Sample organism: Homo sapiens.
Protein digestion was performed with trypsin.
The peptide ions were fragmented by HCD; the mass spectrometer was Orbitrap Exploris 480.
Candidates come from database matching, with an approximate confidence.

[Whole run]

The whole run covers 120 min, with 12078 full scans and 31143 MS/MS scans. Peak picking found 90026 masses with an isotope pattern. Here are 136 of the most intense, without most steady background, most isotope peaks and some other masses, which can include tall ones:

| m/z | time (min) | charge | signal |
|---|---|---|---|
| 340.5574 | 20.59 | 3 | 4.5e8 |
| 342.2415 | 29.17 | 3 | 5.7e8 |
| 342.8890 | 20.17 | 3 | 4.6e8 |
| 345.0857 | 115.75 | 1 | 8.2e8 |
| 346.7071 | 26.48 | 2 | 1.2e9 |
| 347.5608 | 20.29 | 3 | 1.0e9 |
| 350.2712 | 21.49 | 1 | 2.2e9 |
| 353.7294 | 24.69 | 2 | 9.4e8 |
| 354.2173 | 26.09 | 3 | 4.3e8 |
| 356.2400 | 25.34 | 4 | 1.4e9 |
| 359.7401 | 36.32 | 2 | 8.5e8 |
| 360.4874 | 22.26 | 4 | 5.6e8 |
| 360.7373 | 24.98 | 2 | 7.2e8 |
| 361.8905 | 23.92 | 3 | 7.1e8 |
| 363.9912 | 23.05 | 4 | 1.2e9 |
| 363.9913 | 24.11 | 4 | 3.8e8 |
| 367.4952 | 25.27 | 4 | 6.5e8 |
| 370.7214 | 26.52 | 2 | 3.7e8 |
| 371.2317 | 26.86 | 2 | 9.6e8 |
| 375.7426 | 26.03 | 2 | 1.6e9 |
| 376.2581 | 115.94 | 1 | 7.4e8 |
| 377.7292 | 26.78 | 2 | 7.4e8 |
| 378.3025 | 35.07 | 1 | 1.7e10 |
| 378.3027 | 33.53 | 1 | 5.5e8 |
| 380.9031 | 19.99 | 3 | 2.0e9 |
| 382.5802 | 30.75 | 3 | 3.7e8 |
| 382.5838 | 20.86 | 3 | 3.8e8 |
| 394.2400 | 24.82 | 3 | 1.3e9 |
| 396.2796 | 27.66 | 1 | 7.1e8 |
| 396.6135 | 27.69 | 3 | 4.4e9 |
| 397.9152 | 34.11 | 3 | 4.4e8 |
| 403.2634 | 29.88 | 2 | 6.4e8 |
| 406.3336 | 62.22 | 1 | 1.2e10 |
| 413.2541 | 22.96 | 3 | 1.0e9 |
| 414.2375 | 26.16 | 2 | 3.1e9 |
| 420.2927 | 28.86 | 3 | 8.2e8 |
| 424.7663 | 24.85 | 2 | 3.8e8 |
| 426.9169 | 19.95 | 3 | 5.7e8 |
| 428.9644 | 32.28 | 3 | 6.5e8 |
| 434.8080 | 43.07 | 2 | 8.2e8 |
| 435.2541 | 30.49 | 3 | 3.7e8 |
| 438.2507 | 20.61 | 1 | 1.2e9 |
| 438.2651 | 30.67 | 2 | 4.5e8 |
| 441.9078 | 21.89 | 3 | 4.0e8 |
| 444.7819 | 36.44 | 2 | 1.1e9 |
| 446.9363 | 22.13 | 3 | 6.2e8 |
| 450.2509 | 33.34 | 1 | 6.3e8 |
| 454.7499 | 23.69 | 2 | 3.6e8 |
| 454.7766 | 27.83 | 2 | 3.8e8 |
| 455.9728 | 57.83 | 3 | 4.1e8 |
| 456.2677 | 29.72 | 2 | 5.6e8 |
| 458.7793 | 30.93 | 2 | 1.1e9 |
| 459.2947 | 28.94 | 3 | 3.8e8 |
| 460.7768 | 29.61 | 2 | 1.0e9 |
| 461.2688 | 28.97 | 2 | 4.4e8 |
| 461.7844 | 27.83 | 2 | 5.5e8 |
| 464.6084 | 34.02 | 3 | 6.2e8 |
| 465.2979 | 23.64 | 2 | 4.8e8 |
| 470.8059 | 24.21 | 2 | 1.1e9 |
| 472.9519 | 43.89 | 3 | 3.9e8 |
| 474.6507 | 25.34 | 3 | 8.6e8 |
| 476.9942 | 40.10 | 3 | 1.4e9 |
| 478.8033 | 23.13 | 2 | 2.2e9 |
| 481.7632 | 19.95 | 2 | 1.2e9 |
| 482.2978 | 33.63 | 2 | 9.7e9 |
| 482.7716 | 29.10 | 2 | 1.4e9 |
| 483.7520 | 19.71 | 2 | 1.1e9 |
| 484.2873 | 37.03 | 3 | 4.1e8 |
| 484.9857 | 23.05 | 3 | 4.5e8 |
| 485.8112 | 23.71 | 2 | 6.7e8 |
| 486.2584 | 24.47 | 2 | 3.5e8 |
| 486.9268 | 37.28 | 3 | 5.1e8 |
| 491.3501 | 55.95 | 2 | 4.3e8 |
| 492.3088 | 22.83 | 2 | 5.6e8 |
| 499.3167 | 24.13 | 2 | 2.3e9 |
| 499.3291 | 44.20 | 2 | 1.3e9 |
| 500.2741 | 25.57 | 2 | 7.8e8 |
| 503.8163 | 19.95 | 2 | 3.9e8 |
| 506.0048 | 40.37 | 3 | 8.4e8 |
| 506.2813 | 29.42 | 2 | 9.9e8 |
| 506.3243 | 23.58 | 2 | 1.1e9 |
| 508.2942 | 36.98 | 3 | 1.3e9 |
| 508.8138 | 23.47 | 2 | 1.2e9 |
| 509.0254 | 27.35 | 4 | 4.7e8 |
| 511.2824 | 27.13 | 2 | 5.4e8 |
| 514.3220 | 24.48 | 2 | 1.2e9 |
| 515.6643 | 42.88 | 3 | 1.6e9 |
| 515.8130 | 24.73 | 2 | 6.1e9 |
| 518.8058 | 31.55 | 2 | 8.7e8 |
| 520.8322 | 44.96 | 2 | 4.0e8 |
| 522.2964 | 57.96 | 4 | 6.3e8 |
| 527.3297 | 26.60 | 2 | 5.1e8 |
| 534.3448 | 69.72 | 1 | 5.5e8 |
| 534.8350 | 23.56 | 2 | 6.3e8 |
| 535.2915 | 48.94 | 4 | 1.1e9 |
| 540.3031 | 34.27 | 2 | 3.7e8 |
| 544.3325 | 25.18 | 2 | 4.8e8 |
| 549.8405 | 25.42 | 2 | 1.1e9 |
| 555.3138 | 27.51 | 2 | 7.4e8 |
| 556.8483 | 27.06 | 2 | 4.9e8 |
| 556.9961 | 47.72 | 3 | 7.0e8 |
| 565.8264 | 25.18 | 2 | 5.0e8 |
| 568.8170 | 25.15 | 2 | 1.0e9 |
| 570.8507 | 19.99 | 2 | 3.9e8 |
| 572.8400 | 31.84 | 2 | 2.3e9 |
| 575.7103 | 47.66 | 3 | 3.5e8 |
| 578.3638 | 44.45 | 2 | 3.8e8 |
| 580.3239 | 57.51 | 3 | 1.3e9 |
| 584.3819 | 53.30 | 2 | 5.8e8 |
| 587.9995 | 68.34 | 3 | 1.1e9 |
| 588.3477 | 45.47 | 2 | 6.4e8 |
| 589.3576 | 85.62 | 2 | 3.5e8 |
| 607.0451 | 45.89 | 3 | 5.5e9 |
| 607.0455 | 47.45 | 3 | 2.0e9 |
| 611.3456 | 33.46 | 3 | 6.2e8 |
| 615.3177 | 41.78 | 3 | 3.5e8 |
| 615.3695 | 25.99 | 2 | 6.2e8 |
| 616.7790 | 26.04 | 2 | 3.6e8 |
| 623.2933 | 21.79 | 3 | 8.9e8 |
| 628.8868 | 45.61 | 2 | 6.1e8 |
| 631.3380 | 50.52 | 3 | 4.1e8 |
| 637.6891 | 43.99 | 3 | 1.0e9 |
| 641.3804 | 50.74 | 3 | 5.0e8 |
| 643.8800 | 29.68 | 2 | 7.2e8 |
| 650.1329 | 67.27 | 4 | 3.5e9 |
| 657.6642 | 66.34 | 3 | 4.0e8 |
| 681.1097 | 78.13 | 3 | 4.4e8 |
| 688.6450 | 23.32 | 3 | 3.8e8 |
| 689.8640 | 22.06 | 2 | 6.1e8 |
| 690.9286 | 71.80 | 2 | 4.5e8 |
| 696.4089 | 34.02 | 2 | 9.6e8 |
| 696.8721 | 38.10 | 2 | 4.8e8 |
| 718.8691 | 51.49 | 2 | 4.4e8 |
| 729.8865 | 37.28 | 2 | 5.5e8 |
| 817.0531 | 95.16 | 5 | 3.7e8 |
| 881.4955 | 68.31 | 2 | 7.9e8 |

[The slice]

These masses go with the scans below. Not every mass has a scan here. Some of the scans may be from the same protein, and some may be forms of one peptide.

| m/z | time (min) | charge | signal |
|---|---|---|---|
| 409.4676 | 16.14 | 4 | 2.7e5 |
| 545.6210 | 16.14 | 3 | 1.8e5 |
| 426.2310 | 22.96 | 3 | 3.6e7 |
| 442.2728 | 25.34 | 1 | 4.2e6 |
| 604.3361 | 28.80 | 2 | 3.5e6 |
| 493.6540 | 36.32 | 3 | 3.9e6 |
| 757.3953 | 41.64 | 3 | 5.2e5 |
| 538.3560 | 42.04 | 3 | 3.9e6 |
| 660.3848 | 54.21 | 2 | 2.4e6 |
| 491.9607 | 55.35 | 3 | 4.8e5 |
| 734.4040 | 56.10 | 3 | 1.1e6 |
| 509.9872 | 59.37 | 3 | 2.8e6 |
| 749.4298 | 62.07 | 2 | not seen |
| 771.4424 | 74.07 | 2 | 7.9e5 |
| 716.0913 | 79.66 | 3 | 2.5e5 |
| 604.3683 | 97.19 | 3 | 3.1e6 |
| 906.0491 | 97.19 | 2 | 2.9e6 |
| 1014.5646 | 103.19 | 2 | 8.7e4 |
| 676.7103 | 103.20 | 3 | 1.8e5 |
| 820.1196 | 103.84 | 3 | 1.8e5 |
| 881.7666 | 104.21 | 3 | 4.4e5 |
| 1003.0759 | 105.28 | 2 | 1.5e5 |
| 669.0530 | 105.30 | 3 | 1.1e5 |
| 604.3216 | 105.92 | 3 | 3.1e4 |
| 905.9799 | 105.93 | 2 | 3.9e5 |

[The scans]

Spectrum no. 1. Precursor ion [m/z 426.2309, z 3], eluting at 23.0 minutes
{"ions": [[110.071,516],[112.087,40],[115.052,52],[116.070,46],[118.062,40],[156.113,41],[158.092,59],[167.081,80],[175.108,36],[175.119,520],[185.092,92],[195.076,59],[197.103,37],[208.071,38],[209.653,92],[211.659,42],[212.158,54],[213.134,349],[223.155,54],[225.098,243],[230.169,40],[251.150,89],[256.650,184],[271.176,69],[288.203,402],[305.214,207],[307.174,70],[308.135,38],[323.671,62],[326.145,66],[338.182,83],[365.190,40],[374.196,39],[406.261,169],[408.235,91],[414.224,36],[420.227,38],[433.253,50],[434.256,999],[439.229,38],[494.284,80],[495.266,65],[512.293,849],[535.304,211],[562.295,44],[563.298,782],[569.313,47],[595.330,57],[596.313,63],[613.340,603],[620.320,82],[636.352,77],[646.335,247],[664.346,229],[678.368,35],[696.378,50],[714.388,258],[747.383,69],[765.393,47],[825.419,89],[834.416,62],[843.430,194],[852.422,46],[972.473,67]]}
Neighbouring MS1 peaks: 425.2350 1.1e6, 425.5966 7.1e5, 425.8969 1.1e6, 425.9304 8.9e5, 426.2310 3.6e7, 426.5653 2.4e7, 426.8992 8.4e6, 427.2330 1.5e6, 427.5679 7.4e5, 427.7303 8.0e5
Candidates:
  [+304.2071]-EETTSHLR [almost certain, 99%]
Source protein: Isoform LMW of Kininogen-1 (KNG1, P01042-2) (or a close relative)
Fragment ions: imm. H (110.071) | imm. R-NH3 (112.087) | y1-NH3 (158.092) | y1 (175.119) | internal-SH-CO (197.103) | y3^2 (213.134) | internal-HL-CO (223.155) | internal-SH (225.098) | internal-HL (251.150) | y4^2 (256.650) | y2-NH3 (271.176) | y2 (288.203) | tag ion (305.214) | y5^2 (307.174) | internal-TSH-H2O (308.135) | internal-TSH (326.145) | internal-SHL (338.182) | a1 (406.261) | y3-NH3 (408.235) | p-H2O^3 (420.227) | b1 (434.256) | internal-TSHL (439.229) | y4-H2O (494.284) | y4-NH3 (495.266) | y4 (512.293) | a2 (535.304) | b2 (563.298) | y5-H2O (595.330) | y5-NH3 (596.313) | y5 (613.340) | a3 (636.352) | b3-H2O (646.335) | b3 (664.346) | y6-H2O (696.378) | y6 (714.388) | b4-H2O (747.383) | b4 (765.393) | y7-H2O (825.419) | b5-H2O (834.416) | y7 (843.430) | b5 (852.422)

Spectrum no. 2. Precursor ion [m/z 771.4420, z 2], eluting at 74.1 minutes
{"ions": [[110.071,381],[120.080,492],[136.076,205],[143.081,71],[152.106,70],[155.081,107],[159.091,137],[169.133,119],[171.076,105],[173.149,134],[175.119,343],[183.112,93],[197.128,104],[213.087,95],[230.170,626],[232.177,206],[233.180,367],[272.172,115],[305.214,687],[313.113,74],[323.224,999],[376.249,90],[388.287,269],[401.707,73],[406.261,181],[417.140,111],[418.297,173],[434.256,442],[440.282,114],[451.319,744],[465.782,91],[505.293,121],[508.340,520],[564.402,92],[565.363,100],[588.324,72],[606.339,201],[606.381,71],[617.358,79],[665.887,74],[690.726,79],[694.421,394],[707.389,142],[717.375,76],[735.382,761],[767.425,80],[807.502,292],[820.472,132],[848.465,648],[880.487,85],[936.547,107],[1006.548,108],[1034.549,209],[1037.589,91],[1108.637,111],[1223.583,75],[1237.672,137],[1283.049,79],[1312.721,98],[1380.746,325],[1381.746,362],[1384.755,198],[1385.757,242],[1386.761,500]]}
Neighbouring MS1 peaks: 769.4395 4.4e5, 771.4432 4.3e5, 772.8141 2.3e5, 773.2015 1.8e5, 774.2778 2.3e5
Candidates:
  [+304.2071]-EATELWGK[+304.2071] [almost certain, 99%]
Source protein: Retinoid-inducible serine carboxypeptidase (SCPEP1, Q9HB40)
Fragment ions: imm. W (159.091) | tag ion (305.214) | a1 (406.261) | b1 (434.256) | y1 (451.319) | b2 (505.293) | y2 (508.340) | b3-H2O (588.324) | b3 (606.339) | y3 (694.421) | a4 (707.389) | b4-H2O (717.375) | b4 (735.382) | y4 (807.502) | a5 (820.472) | b5 (848.465) | y5 (936.547) | a6 (1006.548) | b6 (1034.549) | y6 (1037.589) | y7 (1108.637)

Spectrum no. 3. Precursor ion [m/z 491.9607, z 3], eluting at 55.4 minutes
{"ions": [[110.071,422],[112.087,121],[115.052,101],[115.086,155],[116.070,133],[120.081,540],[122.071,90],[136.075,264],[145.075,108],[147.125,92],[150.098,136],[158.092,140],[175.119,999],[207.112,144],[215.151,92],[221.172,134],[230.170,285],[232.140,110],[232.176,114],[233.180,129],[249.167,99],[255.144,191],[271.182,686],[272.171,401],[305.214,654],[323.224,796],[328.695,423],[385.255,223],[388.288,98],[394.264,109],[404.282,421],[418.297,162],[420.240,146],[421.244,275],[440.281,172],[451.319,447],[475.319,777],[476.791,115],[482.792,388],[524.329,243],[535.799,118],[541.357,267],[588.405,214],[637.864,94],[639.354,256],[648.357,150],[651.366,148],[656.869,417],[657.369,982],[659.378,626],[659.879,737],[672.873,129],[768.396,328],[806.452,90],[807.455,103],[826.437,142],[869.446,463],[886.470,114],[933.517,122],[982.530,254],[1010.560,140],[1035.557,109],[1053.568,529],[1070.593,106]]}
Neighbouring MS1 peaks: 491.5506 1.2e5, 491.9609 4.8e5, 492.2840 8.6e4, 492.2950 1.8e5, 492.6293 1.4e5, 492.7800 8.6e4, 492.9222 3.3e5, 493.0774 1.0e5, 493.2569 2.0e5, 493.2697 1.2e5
Candidates:
  [+304.2071]-VALTEDRLPR [almost certain, 99%]
Source protein: A disintegrin and metalloproteinase with thrombospondin motifs 13 (ADAMTS13, Q76LX8)
Fragment ions: imm. R-NH3 (112.087) | y1-NH3 (158.092) | y1 (175.119) | y2-NH3 (255.144) | y4^2 (271.182) | y2 (272.171) | tag ion (305.214) | y5^2 (328.695) | y3 (385.255) | b1 (404.282) | b2 (475.319) | y4-NH3 (524.329) | y9^2 (535.799) | y4 (541.357) | b3 (588.405) | y5-NH3 (639.354) | y6-NH3 (768.396) | y7-NH3 (869.446) | y7 (886.470) | b6 (933.517) | y8-NH3 (982.530) | y9-NH3 (1053.568) | y9 (1070.593)

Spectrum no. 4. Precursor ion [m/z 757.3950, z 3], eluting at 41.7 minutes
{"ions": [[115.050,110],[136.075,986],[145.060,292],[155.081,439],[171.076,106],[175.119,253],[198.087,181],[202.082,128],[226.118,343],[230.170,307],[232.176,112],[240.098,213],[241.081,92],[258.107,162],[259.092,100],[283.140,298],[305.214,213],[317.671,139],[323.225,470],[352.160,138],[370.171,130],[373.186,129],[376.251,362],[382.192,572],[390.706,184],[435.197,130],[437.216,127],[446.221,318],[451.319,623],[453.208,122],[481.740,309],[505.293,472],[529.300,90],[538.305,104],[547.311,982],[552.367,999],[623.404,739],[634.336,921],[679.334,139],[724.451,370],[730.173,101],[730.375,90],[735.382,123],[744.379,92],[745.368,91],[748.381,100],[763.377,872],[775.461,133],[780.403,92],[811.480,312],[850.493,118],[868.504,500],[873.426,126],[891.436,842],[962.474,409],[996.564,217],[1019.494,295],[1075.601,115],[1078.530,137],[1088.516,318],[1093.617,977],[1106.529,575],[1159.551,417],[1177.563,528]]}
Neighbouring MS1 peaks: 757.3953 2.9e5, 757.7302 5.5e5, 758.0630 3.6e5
Candidates:
  [+304.2071]-AEEEQAGSAPGAGSTATK[+304.2071] [almost certain, 99%]
Source protein: Rho GTPase-activating protein 45 (ARHGAP45, Q92619)
Fragment ions: internal-GS (145.060) | internal-PG (155.081) | internal-APG (226.118) | internal-EQ-H2O (240.098) | internal-EE-H2O (241.081) | internal-EQ (258.107) | internal-EE (259.092) | internal-PGAG (283.140) | tag ion (305.214) | internal-PGAGS (370.171) | b1 (376.251) | y1 (451.319) | b2 (505.293) | y9-H2O^2 (538.305) | y9^2 (547.311) | y2 (552.367) | y3 (623.404) | b3 (634.336) | y4 (724.451) | a4 (735.382) | b4-H2O (745.368) | b4 (763.377) | y5 (811.480) | y6-H2O (850.493) | y6 (868.504) | b5-H2O (873.426) | b5 (891.436) | b6 (962.474) | y8 (996.564) | b7 (1019.494) | y9-H2O (1075.601) | a8 (1078.530) | b8-H2O (1088.516) | y9 (1093.617) | b8 (1106.529) | b9-H2O (1159.551) | b9 (1177.563)

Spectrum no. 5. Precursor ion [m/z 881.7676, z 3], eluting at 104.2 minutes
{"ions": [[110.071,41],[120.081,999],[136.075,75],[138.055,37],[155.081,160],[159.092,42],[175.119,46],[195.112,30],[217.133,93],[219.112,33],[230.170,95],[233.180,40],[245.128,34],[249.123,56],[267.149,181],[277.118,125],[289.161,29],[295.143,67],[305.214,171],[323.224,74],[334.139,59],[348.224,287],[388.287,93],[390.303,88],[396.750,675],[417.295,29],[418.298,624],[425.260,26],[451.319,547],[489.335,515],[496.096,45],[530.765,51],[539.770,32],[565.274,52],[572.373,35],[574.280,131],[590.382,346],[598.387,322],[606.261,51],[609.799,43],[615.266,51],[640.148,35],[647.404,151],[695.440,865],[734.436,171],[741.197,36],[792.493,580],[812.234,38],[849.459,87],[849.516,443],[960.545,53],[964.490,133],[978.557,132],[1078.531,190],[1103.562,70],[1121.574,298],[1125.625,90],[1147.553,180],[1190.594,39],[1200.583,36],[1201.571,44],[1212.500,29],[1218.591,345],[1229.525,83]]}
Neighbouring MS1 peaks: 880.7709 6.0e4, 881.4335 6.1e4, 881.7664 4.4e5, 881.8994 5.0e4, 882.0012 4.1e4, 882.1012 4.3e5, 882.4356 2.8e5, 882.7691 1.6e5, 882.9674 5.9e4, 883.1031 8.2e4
Candidates:
  [+304.2071]-LATGSDDNC[+47.9847]AAFFEGPPFK[+304.2071] [highly likely, 90%]
Source protein: WD repeat-containing protein 1 (WDR1, O75083)
Fragment ions: imm. F (120.081) | internal-GP (155.081) | internal-PP (195.112) | internal-PF-CO (217.133) | internal-AF (219.112) | internal-PF (245.128) | internal-FE-CO (249.123) | internal-FF-CO (267.149) | internal-FE (277.118) | internal-FF (295.143) | tag ion (305.214) | internal-FEG (334.139) | y3^2 (348.224) | a1 (390.303) | y4^2 (396.750) | b1 (418.298) | y5^2 (425.260) | y1 (451.319) | b2 (489.335) | internal-DDNC[+47.9847] (496.096) | b3-H2O (572.373) | b3 (590.382) | y2 (598.387) | b4 (647.404) | y3 (695.440) | b5 (734.436) | y4 (792.493) | b6 (849.459) | y5 (849.516) | y6-H2O (960.545) | b7 (964.490) | y6 (978.557) | b8 (1078.531) | y7 (1125.625) | b9-NH3 (1212.500) | b9 (1229.525)

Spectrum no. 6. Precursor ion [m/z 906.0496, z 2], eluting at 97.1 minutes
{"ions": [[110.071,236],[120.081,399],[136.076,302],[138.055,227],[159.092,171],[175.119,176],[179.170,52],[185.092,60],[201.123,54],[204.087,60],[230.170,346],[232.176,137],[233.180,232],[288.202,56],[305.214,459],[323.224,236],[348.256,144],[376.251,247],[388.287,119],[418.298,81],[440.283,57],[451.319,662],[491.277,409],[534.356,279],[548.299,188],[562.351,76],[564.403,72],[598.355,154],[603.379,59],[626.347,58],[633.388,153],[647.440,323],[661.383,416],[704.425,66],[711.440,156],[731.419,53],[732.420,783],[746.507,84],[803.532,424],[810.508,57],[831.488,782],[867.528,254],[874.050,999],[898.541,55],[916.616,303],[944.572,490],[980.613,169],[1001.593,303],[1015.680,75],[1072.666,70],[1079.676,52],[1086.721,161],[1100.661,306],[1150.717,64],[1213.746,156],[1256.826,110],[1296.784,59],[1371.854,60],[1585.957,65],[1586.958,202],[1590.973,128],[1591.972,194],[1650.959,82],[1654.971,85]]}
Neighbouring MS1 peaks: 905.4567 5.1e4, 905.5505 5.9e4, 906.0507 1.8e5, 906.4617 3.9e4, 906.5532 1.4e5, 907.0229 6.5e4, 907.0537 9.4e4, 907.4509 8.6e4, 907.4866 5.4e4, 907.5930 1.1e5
Candidates:
  [+304.2071]-ADGLAVIGVLM[+15.9949]K[+304.2071] [almost certain, 99%]
Source protein: Carbonic anhydrase 1 (CA1, P00915)
Fragment ions: tag ion (305.214) | a1 (348.256) | b1 (376.251) | y1 (451.319) | b2 (491.277) | y2-CH4SO (534.356) | b3 (548.299) | y2 (598.355) | a4 (633.388) | y3-CH4SO (647.440) | b4 (661.383) | a5 (704.425) | y3 (711.440) | b5 (732.420) | y4-CH4SO (746.507) | y5-CH4SO (803.532) | y4 (810.508) | b6 (831.488) | y5 (867.528) | p-CH4SO^2 (874.050) | y6-CH4SO (916.616) | b7 (944.572) | y6 (980.613) | b8 (1001.593) | y7-CH4SO (1015.680) | a9 (1072.666) | y7 (1079.676) | y8-CH4SO (1086.721) | b9 (1100.661) | y8 (1150.717) | b10 (1213.746) | y10-CH4SO (1256.826) | b11-CH4SO (1296.784) | y11-CH4SO (1371.854)

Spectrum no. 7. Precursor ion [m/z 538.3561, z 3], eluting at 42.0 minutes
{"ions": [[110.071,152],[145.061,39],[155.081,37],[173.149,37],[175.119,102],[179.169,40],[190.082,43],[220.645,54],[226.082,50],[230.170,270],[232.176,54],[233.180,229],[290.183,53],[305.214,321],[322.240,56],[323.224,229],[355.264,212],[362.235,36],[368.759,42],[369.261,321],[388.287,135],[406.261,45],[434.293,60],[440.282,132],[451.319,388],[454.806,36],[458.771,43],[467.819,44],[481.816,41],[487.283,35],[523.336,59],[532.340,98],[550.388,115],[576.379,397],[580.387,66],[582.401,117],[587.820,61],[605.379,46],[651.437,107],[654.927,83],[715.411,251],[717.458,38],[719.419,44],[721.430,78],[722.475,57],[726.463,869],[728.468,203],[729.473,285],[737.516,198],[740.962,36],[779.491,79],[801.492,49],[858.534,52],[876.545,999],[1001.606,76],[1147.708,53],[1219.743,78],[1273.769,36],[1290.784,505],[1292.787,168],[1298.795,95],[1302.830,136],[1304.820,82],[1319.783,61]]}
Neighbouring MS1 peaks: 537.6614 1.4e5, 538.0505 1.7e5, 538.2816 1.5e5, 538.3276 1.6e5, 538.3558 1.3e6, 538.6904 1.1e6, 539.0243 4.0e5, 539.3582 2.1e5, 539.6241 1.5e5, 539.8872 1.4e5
Candidates:
  [+304.2071]-K[+304.2071]PGATVK[+304.2071] [almost certain, 99%]
Source protein: Immunoglobulin heavy variable 1-69-2 (IGHV1-69-2, A0A0G2JMI3)
Fragment ions: tag ion (305.214) | b1^2 (369.261) | y1-NH3 (434.293) | y1 (451.319) | b4^2 (481.816) | b5-H2O^2 (523.336) | b5^2 (532.340) | y2 (550.388) | y3 (651.437) | y4 (722.475) | b1 (737.516) | y5 (779.491) | y6-H2O (858.534) | y6 (876.545)

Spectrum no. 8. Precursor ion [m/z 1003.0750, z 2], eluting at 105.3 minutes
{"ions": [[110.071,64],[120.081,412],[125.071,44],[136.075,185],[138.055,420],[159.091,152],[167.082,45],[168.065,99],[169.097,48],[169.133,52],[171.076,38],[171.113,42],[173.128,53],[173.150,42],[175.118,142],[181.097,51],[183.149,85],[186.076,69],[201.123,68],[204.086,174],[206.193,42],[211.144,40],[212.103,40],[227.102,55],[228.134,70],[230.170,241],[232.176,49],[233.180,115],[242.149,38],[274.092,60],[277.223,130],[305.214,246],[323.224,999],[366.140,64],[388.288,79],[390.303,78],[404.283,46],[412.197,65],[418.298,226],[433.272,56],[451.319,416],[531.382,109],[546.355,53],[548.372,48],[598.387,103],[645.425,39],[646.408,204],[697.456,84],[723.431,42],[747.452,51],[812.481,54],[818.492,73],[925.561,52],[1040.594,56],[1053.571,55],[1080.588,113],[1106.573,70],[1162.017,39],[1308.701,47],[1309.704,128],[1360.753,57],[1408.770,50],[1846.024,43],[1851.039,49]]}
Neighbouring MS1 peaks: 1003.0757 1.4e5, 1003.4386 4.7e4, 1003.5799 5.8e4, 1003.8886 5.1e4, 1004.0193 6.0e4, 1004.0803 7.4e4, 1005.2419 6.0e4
Candidates:
  [+304.2071]-LLDTAFDLDVFK[+304.2071] [almost certain, 99%]
Source protein: 2-oxoglutarate dehydrogenase complex component E1 (OGDH, Q02218)
Fragment ions: imm. F (120.081) | tag ion (305.214) | a1 (390.303) | b1 (418.298) | y1 (451.319) | b2 (531.382) | y2 (598.387) | b3 (646.408) | y3 (697.456) | b4 (747.452) | y4 (812.481) | b5 (818.492) | y5 (925.561) | y6 (1040.594) | b7 (1080.588) | b9 (1308.701)

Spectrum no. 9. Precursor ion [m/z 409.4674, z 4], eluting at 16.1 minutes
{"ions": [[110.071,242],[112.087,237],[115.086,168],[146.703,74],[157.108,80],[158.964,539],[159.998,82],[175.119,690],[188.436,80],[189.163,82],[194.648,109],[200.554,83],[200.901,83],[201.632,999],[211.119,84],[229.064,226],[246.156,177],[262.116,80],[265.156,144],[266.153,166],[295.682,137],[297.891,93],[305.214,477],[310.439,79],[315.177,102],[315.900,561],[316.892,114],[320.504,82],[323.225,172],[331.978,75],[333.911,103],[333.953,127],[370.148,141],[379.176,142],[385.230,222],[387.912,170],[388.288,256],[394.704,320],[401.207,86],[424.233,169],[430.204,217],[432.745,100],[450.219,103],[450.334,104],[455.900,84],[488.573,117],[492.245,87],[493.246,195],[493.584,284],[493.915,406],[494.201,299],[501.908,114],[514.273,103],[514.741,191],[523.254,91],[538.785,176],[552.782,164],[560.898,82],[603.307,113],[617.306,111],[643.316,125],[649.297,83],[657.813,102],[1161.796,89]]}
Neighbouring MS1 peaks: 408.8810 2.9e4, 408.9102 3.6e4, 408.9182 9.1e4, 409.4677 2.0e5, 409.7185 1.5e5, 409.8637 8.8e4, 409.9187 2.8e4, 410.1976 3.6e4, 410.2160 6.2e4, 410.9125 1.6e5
Candidates:
  [+304.2071]-ERQEQEEARR [almost certain, 98%]
Source protein: Src substrate cortactin (CTTN, Q14247)
Fragment ions: imm. R-NH3 (112.087) | y1-H2O (157.108) | y1 (175.119) | y3^2 (201.632) | y4^2 (266.153) | b2^2 (295.682) | tag ion (305.214) | y3-NH3 (385.230) | y6^2 (394.704) | y9^3 (401.207) | b4^2 (424.233) | y7-H2O^2 (450.219) | y4-NH3 (514.273) | y8-NH3^2 (514.741) | y8^2 (523.254) | b6^2 (552.782) | b7^2 (617.306) | y5-NH3 (643.316)

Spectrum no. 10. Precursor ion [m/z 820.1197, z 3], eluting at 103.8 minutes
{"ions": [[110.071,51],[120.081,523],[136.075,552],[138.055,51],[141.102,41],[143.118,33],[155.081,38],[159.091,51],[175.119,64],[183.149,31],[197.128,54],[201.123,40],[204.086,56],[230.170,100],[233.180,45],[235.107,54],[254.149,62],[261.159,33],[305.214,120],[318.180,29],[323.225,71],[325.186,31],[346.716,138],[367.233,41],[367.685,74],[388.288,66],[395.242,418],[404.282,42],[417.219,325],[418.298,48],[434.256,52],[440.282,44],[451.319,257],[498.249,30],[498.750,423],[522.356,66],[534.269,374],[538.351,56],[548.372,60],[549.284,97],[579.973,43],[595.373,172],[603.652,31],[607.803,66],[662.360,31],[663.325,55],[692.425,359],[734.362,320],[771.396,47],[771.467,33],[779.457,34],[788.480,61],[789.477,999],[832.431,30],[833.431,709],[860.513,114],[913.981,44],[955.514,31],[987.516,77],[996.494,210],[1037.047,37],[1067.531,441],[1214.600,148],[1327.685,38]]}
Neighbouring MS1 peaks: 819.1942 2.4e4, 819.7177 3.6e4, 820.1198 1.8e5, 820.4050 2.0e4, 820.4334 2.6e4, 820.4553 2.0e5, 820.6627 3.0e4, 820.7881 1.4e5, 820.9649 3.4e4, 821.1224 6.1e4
Candidates:
  [+304.2071]-EN[+0.9840]NAVYAFLGLTAPPGSK[+304.2071] [highly likely, 95%]
Source protein: Adapter SH3BGRL (SH3BGRL, O75368)
Fragment ions: imm. F (120.081) | imm. Y (136.075) | internal-PG (155.081) | internal-YA (235.107) | internal-FL (261.159) | tag ion (305.214) | internal-FLG (318.180) | y4^2 (346.716) | y5^2 (395.242) | b1 (434.256) | y1 (451.319) | y2 (538.351) | b2 (549.284) | y3 (595.373) | b3 (663.325) | y4 (692.425) | b4 (734.362) | y5-H2O (771.467) | y5 (789.477) | b5 (833.431) | y6 (860.513) | b6 (996.494) | b7 (1067.531) | b8 (1214.600) | b9 (1327.685)

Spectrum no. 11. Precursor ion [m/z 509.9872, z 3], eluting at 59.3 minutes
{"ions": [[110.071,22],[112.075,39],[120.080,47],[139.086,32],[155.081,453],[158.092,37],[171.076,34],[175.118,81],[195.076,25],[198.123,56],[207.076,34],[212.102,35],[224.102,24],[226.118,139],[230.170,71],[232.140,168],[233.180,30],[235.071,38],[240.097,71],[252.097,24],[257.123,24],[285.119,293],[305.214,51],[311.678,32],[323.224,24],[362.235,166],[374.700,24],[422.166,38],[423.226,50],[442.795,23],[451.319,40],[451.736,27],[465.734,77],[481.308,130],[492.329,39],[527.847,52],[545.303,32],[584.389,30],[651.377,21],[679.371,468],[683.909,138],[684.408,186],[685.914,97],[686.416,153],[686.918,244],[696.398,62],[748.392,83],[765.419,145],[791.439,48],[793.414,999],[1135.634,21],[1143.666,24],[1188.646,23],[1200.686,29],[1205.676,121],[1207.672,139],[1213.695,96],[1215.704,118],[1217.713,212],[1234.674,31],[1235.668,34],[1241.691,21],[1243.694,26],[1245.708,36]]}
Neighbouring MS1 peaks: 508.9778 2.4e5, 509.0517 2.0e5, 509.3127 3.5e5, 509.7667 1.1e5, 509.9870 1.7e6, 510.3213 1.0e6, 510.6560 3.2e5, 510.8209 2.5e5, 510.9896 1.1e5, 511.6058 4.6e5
Candidates:
  [+304.2071]-K[+304.2071]FVALEGR [highly likely, 90%]
Source protein: Cell migration-inducing and hyaluronan-binding protein (CEMIP, Q8WUJ3)
Fragment ions: imm. F (120.080) | y1-NH3 (158.092) | y1 (175.118) | y2 (232.140) | tag ion (305.214) | b2^2 (442.795) | b3^2 (492.329) | b4^2 (527.847) | y5 (545.303) | b5^2 (584.389) | y7 (791.439)

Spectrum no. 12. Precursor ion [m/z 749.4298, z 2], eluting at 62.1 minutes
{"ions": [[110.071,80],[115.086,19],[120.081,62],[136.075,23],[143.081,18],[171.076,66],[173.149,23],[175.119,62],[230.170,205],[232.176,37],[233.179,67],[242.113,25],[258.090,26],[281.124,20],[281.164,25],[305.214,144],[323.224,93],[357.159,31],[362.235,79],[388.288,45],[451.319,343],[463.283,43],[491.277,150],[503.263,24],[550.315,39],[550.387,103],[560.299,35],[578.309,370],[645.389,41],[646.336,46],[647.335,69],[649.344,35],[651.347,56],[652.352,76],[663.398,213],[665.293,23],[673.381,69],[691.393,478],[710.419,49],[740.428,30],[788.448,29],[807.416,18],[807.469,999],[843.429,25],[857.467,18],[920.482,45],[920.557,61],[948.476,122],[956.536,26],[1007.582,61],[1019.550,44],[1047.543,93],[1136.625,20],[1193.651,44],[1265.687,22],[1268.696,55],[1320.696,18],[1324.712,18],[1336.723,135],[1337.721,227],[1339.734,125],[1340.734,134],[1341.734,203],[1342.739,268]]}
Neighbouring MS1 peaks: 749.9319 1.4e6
Candidates:
  [+304.2071]-GESLPC[+57.0215]VK[+304.2071] [almost certain, 99%]
Source protein: Integrin alpha-1 (ITGA1, P56199)
Fragment ions: internal-PC[+57.0215] (258.090) | tag ion (305.214) | internal-PC[+57.0215]V (357.159) | b1 (362.235) | y1 (451.319) | a2 (463.283) | b2 (491.277) | a3 (550.315) | y2 (550.387) | b3-H2O (560.299) | b3 (578.309) | a4 (663.398) | b4-H2O (673.381) | b4 (691.393) | y3 (710.419) | p-H2O^2 (740.428) | b5 (788.448) | y4 (807.469) | a6 (920.482) | y5 (920.557) | b6 (948.476) | y6 (1007.582) | a7 (1019.550) | b7 (1047.543) | y7 (1136.625)

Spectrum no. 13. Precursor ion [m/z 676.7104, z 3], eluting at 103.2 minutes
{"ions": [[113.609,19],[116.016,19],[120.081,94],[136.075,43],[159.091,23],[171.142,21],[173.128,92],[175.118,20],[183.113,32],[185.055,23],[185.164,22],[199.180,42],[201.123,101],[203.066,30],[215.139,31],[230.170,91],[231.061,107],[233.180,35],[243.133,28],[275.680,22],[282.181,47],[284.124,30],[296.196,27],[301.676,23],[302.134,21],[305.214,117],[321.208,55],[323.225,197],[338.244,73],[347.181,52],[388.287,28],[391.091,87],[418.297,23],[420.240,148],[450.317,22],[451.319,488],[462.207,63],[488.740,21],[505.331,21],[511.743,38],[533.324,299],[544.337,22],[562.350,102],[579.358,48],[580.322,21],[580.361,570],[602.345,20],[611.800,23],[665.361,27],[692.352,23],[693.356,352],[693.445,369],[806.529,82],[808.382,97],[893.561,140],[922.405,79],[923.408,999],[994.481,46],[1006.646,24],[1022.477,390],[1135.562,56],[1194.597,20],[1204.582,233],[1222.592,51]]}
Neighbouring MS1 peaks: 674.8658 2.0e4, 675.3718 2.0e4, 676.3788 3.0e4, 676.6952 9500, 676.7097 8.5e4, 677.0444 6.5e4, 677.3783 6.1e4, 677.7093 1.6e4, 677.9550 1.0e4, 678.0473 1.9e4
Candidates:
  [+304.2071]-DIC[+57.0215]N[+0.9840]DVLSLLEK[+304.2071] [almost certain, 99%]
Source protein: 14-3-3 protein zeta/delta (YWHAZ, P63104)
Fragment ions: internal-LS-CO (173.128) | internal-LS-H2O (183.113) | internal-LS (201.123) | internal-N[+0.9840]D-CO (203.066) | internal-LE-CO (215.139) | internal-N[+0.9840]D (231.061) | internal-LE (243.133) | tag ion (305.214) | internal-C[+57.0215]N[+0.9840]D (391.091) | b1 (420.240) | y1 (451.319) | a2 (505.331) | b2 (533.324) | y2-H2O (562.350) | y2 (580.361) | a3 (665.361) | b3 (693.356) | y3 (693.445) | y4 (806.529) | b4 (808.382) | y5 (893.561) | b5 (923.408) | a6 (994.481) | y6 (1006.646) | b6 (1022.477) | b7 (1135.562) | a8 (1194.597) | b8-H2O (1204.582) | b8 (1222.592)

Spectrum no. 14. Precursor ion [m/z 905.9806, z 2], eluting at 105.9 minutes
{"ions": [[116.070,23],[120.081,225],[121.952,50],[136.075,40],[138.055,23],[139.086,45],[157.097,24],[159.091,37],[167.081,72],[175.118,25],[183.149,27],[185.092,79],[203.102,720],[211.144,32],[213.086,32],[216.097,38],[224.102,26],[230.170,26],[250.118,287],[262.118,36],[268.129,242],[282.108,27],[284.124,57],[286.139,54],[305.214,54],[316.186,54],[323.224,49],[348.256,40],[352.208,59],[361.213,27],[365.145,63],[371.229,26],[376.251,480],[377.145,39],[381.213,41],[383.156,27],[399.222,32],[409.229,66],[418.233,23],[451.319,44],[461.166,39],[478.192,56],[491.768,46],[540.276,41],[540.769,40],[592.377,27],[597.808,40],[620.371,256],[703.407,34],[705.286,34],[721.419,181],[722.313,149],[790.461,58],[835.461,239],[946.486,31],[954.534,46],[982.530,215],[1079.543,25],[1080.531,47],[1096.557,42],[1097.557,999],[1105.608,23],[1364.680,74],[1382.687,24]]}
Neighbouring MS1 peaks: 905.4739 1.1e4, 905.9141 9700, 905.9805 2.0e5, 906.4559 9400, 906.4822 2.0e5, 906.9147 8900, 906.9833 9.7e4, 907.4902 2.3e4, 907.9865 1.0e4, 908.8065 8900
Candidates:
  [+304.2071]-APFTNFDPSTLLPS [almost certain, 99%]
Source protein: Carbonic anhydrase 1 (CA1, P00915)
Fragment ions: imm. F (120.081) | internal-LP-CO (183.149) | y2-H2O (185.092) | y2 (203.102) | internal-LP (211.144) | internal-DP (213.086) | internal-TN (216.097) | internal-NF (262.118) | internal-PST-H2O (268.129) | internal-PST (286.139) | tag ion (305.214) | y3 (316.186) | a1 (348.256) | b1 (376.251) | internal-NFD (377.145) | internal-PSTL (399.222) | internal-TNFD (478.192) | a3 (592.377) | b3 (620.371) | b4-H2O (703.407) | b4 (721.419) | internal-PFTNFD (722.313) | b5 (835.461) | a6 (954.534) | b6 (982.530) | b7-H2O (1079.543) | b7-NH3 (1080.531) | b7 (1097.557) | b10-H2O (1364.680) | b10 (1382.687)

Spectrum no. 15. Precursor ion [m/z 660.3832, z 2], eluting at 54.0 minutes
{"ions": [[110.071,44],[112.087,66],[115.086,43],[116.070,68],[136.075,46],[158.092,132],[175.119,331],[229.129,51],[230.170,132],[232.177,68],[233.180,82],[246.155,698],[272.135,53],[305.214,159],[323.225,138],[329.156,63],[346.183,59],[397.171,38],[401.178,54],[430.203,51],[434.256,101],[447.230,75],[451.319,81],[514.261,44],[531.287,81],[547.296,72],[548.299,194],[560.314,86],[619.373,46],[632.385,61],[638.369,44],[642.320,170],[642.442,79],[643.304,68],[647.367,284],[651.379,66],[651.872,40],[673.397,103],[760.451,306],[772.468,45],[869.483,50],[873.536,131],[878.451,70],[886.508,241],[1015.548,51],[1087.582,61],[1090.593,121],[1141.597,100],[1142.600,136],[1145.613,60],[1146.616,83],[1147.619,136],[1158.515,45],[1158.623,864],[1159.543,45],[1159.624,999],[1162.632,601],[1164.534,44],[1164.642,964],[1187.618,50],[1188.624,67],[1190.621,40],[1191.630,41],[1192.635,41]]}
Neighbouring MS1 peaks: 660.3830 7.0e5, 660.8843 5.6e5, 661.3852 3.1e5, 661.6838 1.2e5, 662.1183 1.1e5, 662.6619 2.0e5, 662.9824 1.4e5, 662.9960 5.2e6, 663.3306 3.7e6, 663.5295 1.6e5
Candidates:
  [+304.2071]-ENVLITGGGR [almost certain, 99%]
Source protein: Short-chain dehydrogenase/reductase 3 (DHRS3, O75911)
Fragment ions: imm. R-NH3 (112.087) | y1-NH3 (158.092) | y1 (175.119) | y3-NH3 (272.135) | tag ion (305.214) | y4-NH3 (329.156) | y4 (346.183) | y5-NH3 (430.203) | b1 (434.256) | y5 (447.230) | b2 (548.299) | y6 (560.314) | a3 (619.373) | b3 (647.367) | p-H2O^2 (651.379) | p-NH3^2 (651.872) | y7 (673.397) | b4 (760.451) | y8 (772.468) | y9-NH3 (869.483) | b5 (873.536) | y9 (886.508)

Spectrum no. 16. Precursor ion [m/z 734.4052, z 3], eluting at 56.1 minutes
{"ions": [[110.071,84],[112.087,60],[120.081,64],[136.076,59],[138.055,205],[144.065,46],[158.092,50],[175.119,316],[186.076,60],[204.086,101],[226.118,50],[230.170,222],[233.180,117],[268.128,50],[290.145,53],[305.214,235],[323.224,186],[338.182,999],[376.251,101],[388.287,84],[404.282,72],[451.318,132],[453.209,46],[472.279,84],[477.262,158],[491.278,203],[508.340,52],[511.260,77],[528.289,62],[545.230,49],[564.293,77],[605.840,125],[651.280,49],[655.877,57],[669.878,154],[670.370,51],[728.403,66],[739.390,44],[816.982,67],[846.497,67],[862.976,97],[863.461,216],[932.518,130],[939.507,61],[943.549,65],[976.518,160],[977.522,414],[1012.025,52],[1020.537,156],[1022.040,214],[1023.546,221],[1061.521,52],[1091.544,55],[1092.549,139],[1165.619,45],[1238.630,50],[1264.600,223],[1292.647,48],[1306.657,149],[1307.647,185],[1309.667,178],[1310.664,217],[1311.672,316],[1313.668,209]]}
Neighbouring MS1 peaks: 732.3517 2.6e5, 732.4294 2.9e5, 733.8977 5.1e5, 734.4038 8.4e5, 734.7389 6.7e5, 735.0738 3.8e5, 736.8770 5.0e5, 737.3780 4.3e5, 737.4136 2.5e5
Candidates: unknown

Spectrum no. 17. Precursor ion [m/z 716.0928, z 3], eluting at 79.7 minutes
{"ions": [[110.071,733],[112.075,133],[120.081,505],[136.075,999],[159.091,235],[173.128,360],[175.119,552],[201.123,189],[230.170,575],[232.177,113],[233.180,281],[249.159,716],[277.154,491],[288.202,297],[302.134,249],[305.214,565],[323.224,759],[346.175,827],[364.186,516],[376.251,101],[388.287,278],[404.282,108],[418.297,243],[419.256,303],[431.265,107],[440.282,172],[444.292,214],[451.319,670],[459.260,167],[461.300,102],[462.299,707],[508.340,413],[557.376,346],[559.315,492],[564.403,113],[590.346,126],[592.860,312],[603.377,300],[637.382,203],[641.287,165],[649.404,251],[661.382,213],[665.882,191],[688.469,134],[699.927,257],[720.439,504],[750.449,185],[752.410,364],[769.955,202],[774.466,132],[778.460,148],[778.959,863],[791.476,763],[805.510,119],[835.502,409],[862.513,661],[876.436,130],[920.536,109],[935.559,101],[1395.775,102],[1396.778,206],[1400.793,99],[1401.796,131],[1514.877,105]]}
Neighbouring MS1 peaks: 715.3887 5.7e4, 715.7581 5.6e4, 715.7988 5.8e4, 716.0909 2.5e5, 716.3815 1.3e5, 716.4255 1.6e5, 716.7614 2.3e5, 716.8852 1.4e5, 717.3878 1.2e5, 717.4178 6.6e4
Candidates:
  LYSILGTTLK[+304.2071]DEGK[+304.2071] [almost certain, 99%]
Source protein: WD repeat-containing protein 1 (WDR1, O75083)
Fragment ions: imm. Y (136.075) | a2 (249.159) | b2 (277.154) | tag ion (305.214) | b3-H2O (346.175) | b3 (364.186) | y1 (451.319) | b4-H2O (459.260) | y2 (508.340) | y5^2 (592.860) | y3 (637.382) | y6^2 (649.404) | y7^2 (699.927) | y8^2 (750.449) | y4 (752.410) | y9-H2O^2 (769.955) | y9^2 (778.959) | y10^2 (835.502) | y12^2 (935.559)

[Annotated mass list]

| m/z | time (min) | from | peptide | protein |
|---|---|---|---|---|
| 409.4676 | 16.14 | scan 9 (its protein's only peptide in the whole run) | [+304.2071]-ERQEQEEARR | CTTN (rests on one peptide) |
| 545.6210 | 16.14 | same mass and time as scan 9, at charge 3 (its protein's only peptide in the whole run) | [+304.2071]-ERQEQEEARR | CTTN (rests on one peptide) |
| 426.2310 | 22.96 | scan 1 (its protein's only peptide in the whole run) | [+304.2071]-EETTSHLR | KNG1 (or a close relative) (rests on one peptide) |
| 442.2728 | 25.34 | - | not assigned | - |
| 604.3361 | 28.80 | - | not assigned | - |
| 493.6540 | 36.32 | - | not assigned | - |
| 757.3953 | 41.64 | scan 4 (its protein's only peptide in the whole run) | [+304.2071]-AEEEQAGSAPGAGSTATK[+304.2071] | ARHGAP45 (rests on one peptide) |
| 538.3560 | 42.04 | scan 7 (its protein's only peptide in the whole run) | [+304.2071]-K[+304.2071]PGATVK[+304.2071] | IGHV1-69-2 (rests on one peptide) |
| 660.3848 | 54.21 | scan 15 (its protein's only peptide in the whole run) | [+304.2071]-ENVLITGGGR | DHRS3 (rests on one peptide) |
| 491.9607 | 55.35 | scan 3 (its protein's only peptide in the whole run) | [+304.2071]-VALTEDRLPR | ADAMTS13 (rests on one peptide) |
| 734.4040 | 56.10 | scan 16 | not assigned | - |
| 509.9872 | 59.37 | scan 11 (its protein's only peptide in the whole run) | [+304.2071]-K[+304.2071]FVALEGR | CEMIP (rests on one peptide) |
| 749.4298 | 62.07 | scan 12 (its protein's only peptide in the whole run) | [+304.2071]-GESLPC[+57.0215]VK[+304.2071] | ITGA1 (rests on one peptide) |
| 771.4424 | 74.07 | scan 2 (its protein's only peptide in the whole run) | [+304.2071]-EATELWGK[+304.2071] | SCPEP1 (rests on one peptide) |
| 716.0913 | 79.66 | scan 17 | LYSILGTTLK[+304.2071]DEGK[+304.2071] | WDR1 |
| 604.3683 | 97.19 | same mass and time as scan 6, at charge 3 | [+304.2071]-ADGLAVIGVLM[+15.9949]K[+304.2071] | CA1 |
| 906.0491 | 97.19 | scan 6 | [+304.2071]-ADGLAVIGVLM[+15.9949]K[+304.2071] | CA1 |
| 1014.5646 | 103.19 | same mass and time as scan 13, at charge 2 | [+304.2071]-DIC[+57.0215]N[+0.9840]DVLSLLEK[+304.2071] | YWHAZ |
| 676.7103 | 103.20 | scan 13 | [+304.2071]-DIC[+57.0215]N[+0.9840]DVLSLLEK[+304.2071] | YWHAZ |
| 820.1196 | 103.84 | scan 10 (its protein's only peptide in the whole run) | [+304.2071]-EN[+0.9840]NAVYAFLGLTAPPGSK[+304.2071] | SH3BGRL (rests on one peptide) |
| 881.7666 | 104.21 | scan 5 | [+304.2071]-LATGSDDNC[+47.9847]AAFFEGPPFK[+304.2071] | WDR1 |
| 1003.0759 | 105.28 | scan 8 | [+304.2071]-LLDTAFDLDVFK[+304.2071] | OGDH |
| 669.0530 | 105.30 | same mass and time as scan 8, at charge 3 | [+304.2071]-LLDTAFDLDVFK[+304.2071] | OGDH |
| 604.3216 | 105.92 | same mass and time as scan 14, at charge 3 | [+304.2071]-APFTNFDPSTLLPS | CA1 |
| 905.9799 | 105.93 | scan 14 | [+304.2071]-APFTNFDPSTLLPS | CA1 |

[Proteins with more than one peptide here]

- Scans 5 and 17: 2 peptides of WD repeat-containing protein 1 (WDR1, O75083). These scans cover residues 162-180 and 471-484 of its 606 residues.
- Scans 6 and 14: 2 peptides of Carbonic anhydrase 1 (CA1, P00915). These scans cover residues 139-150 and 175-188 of its 261 residues.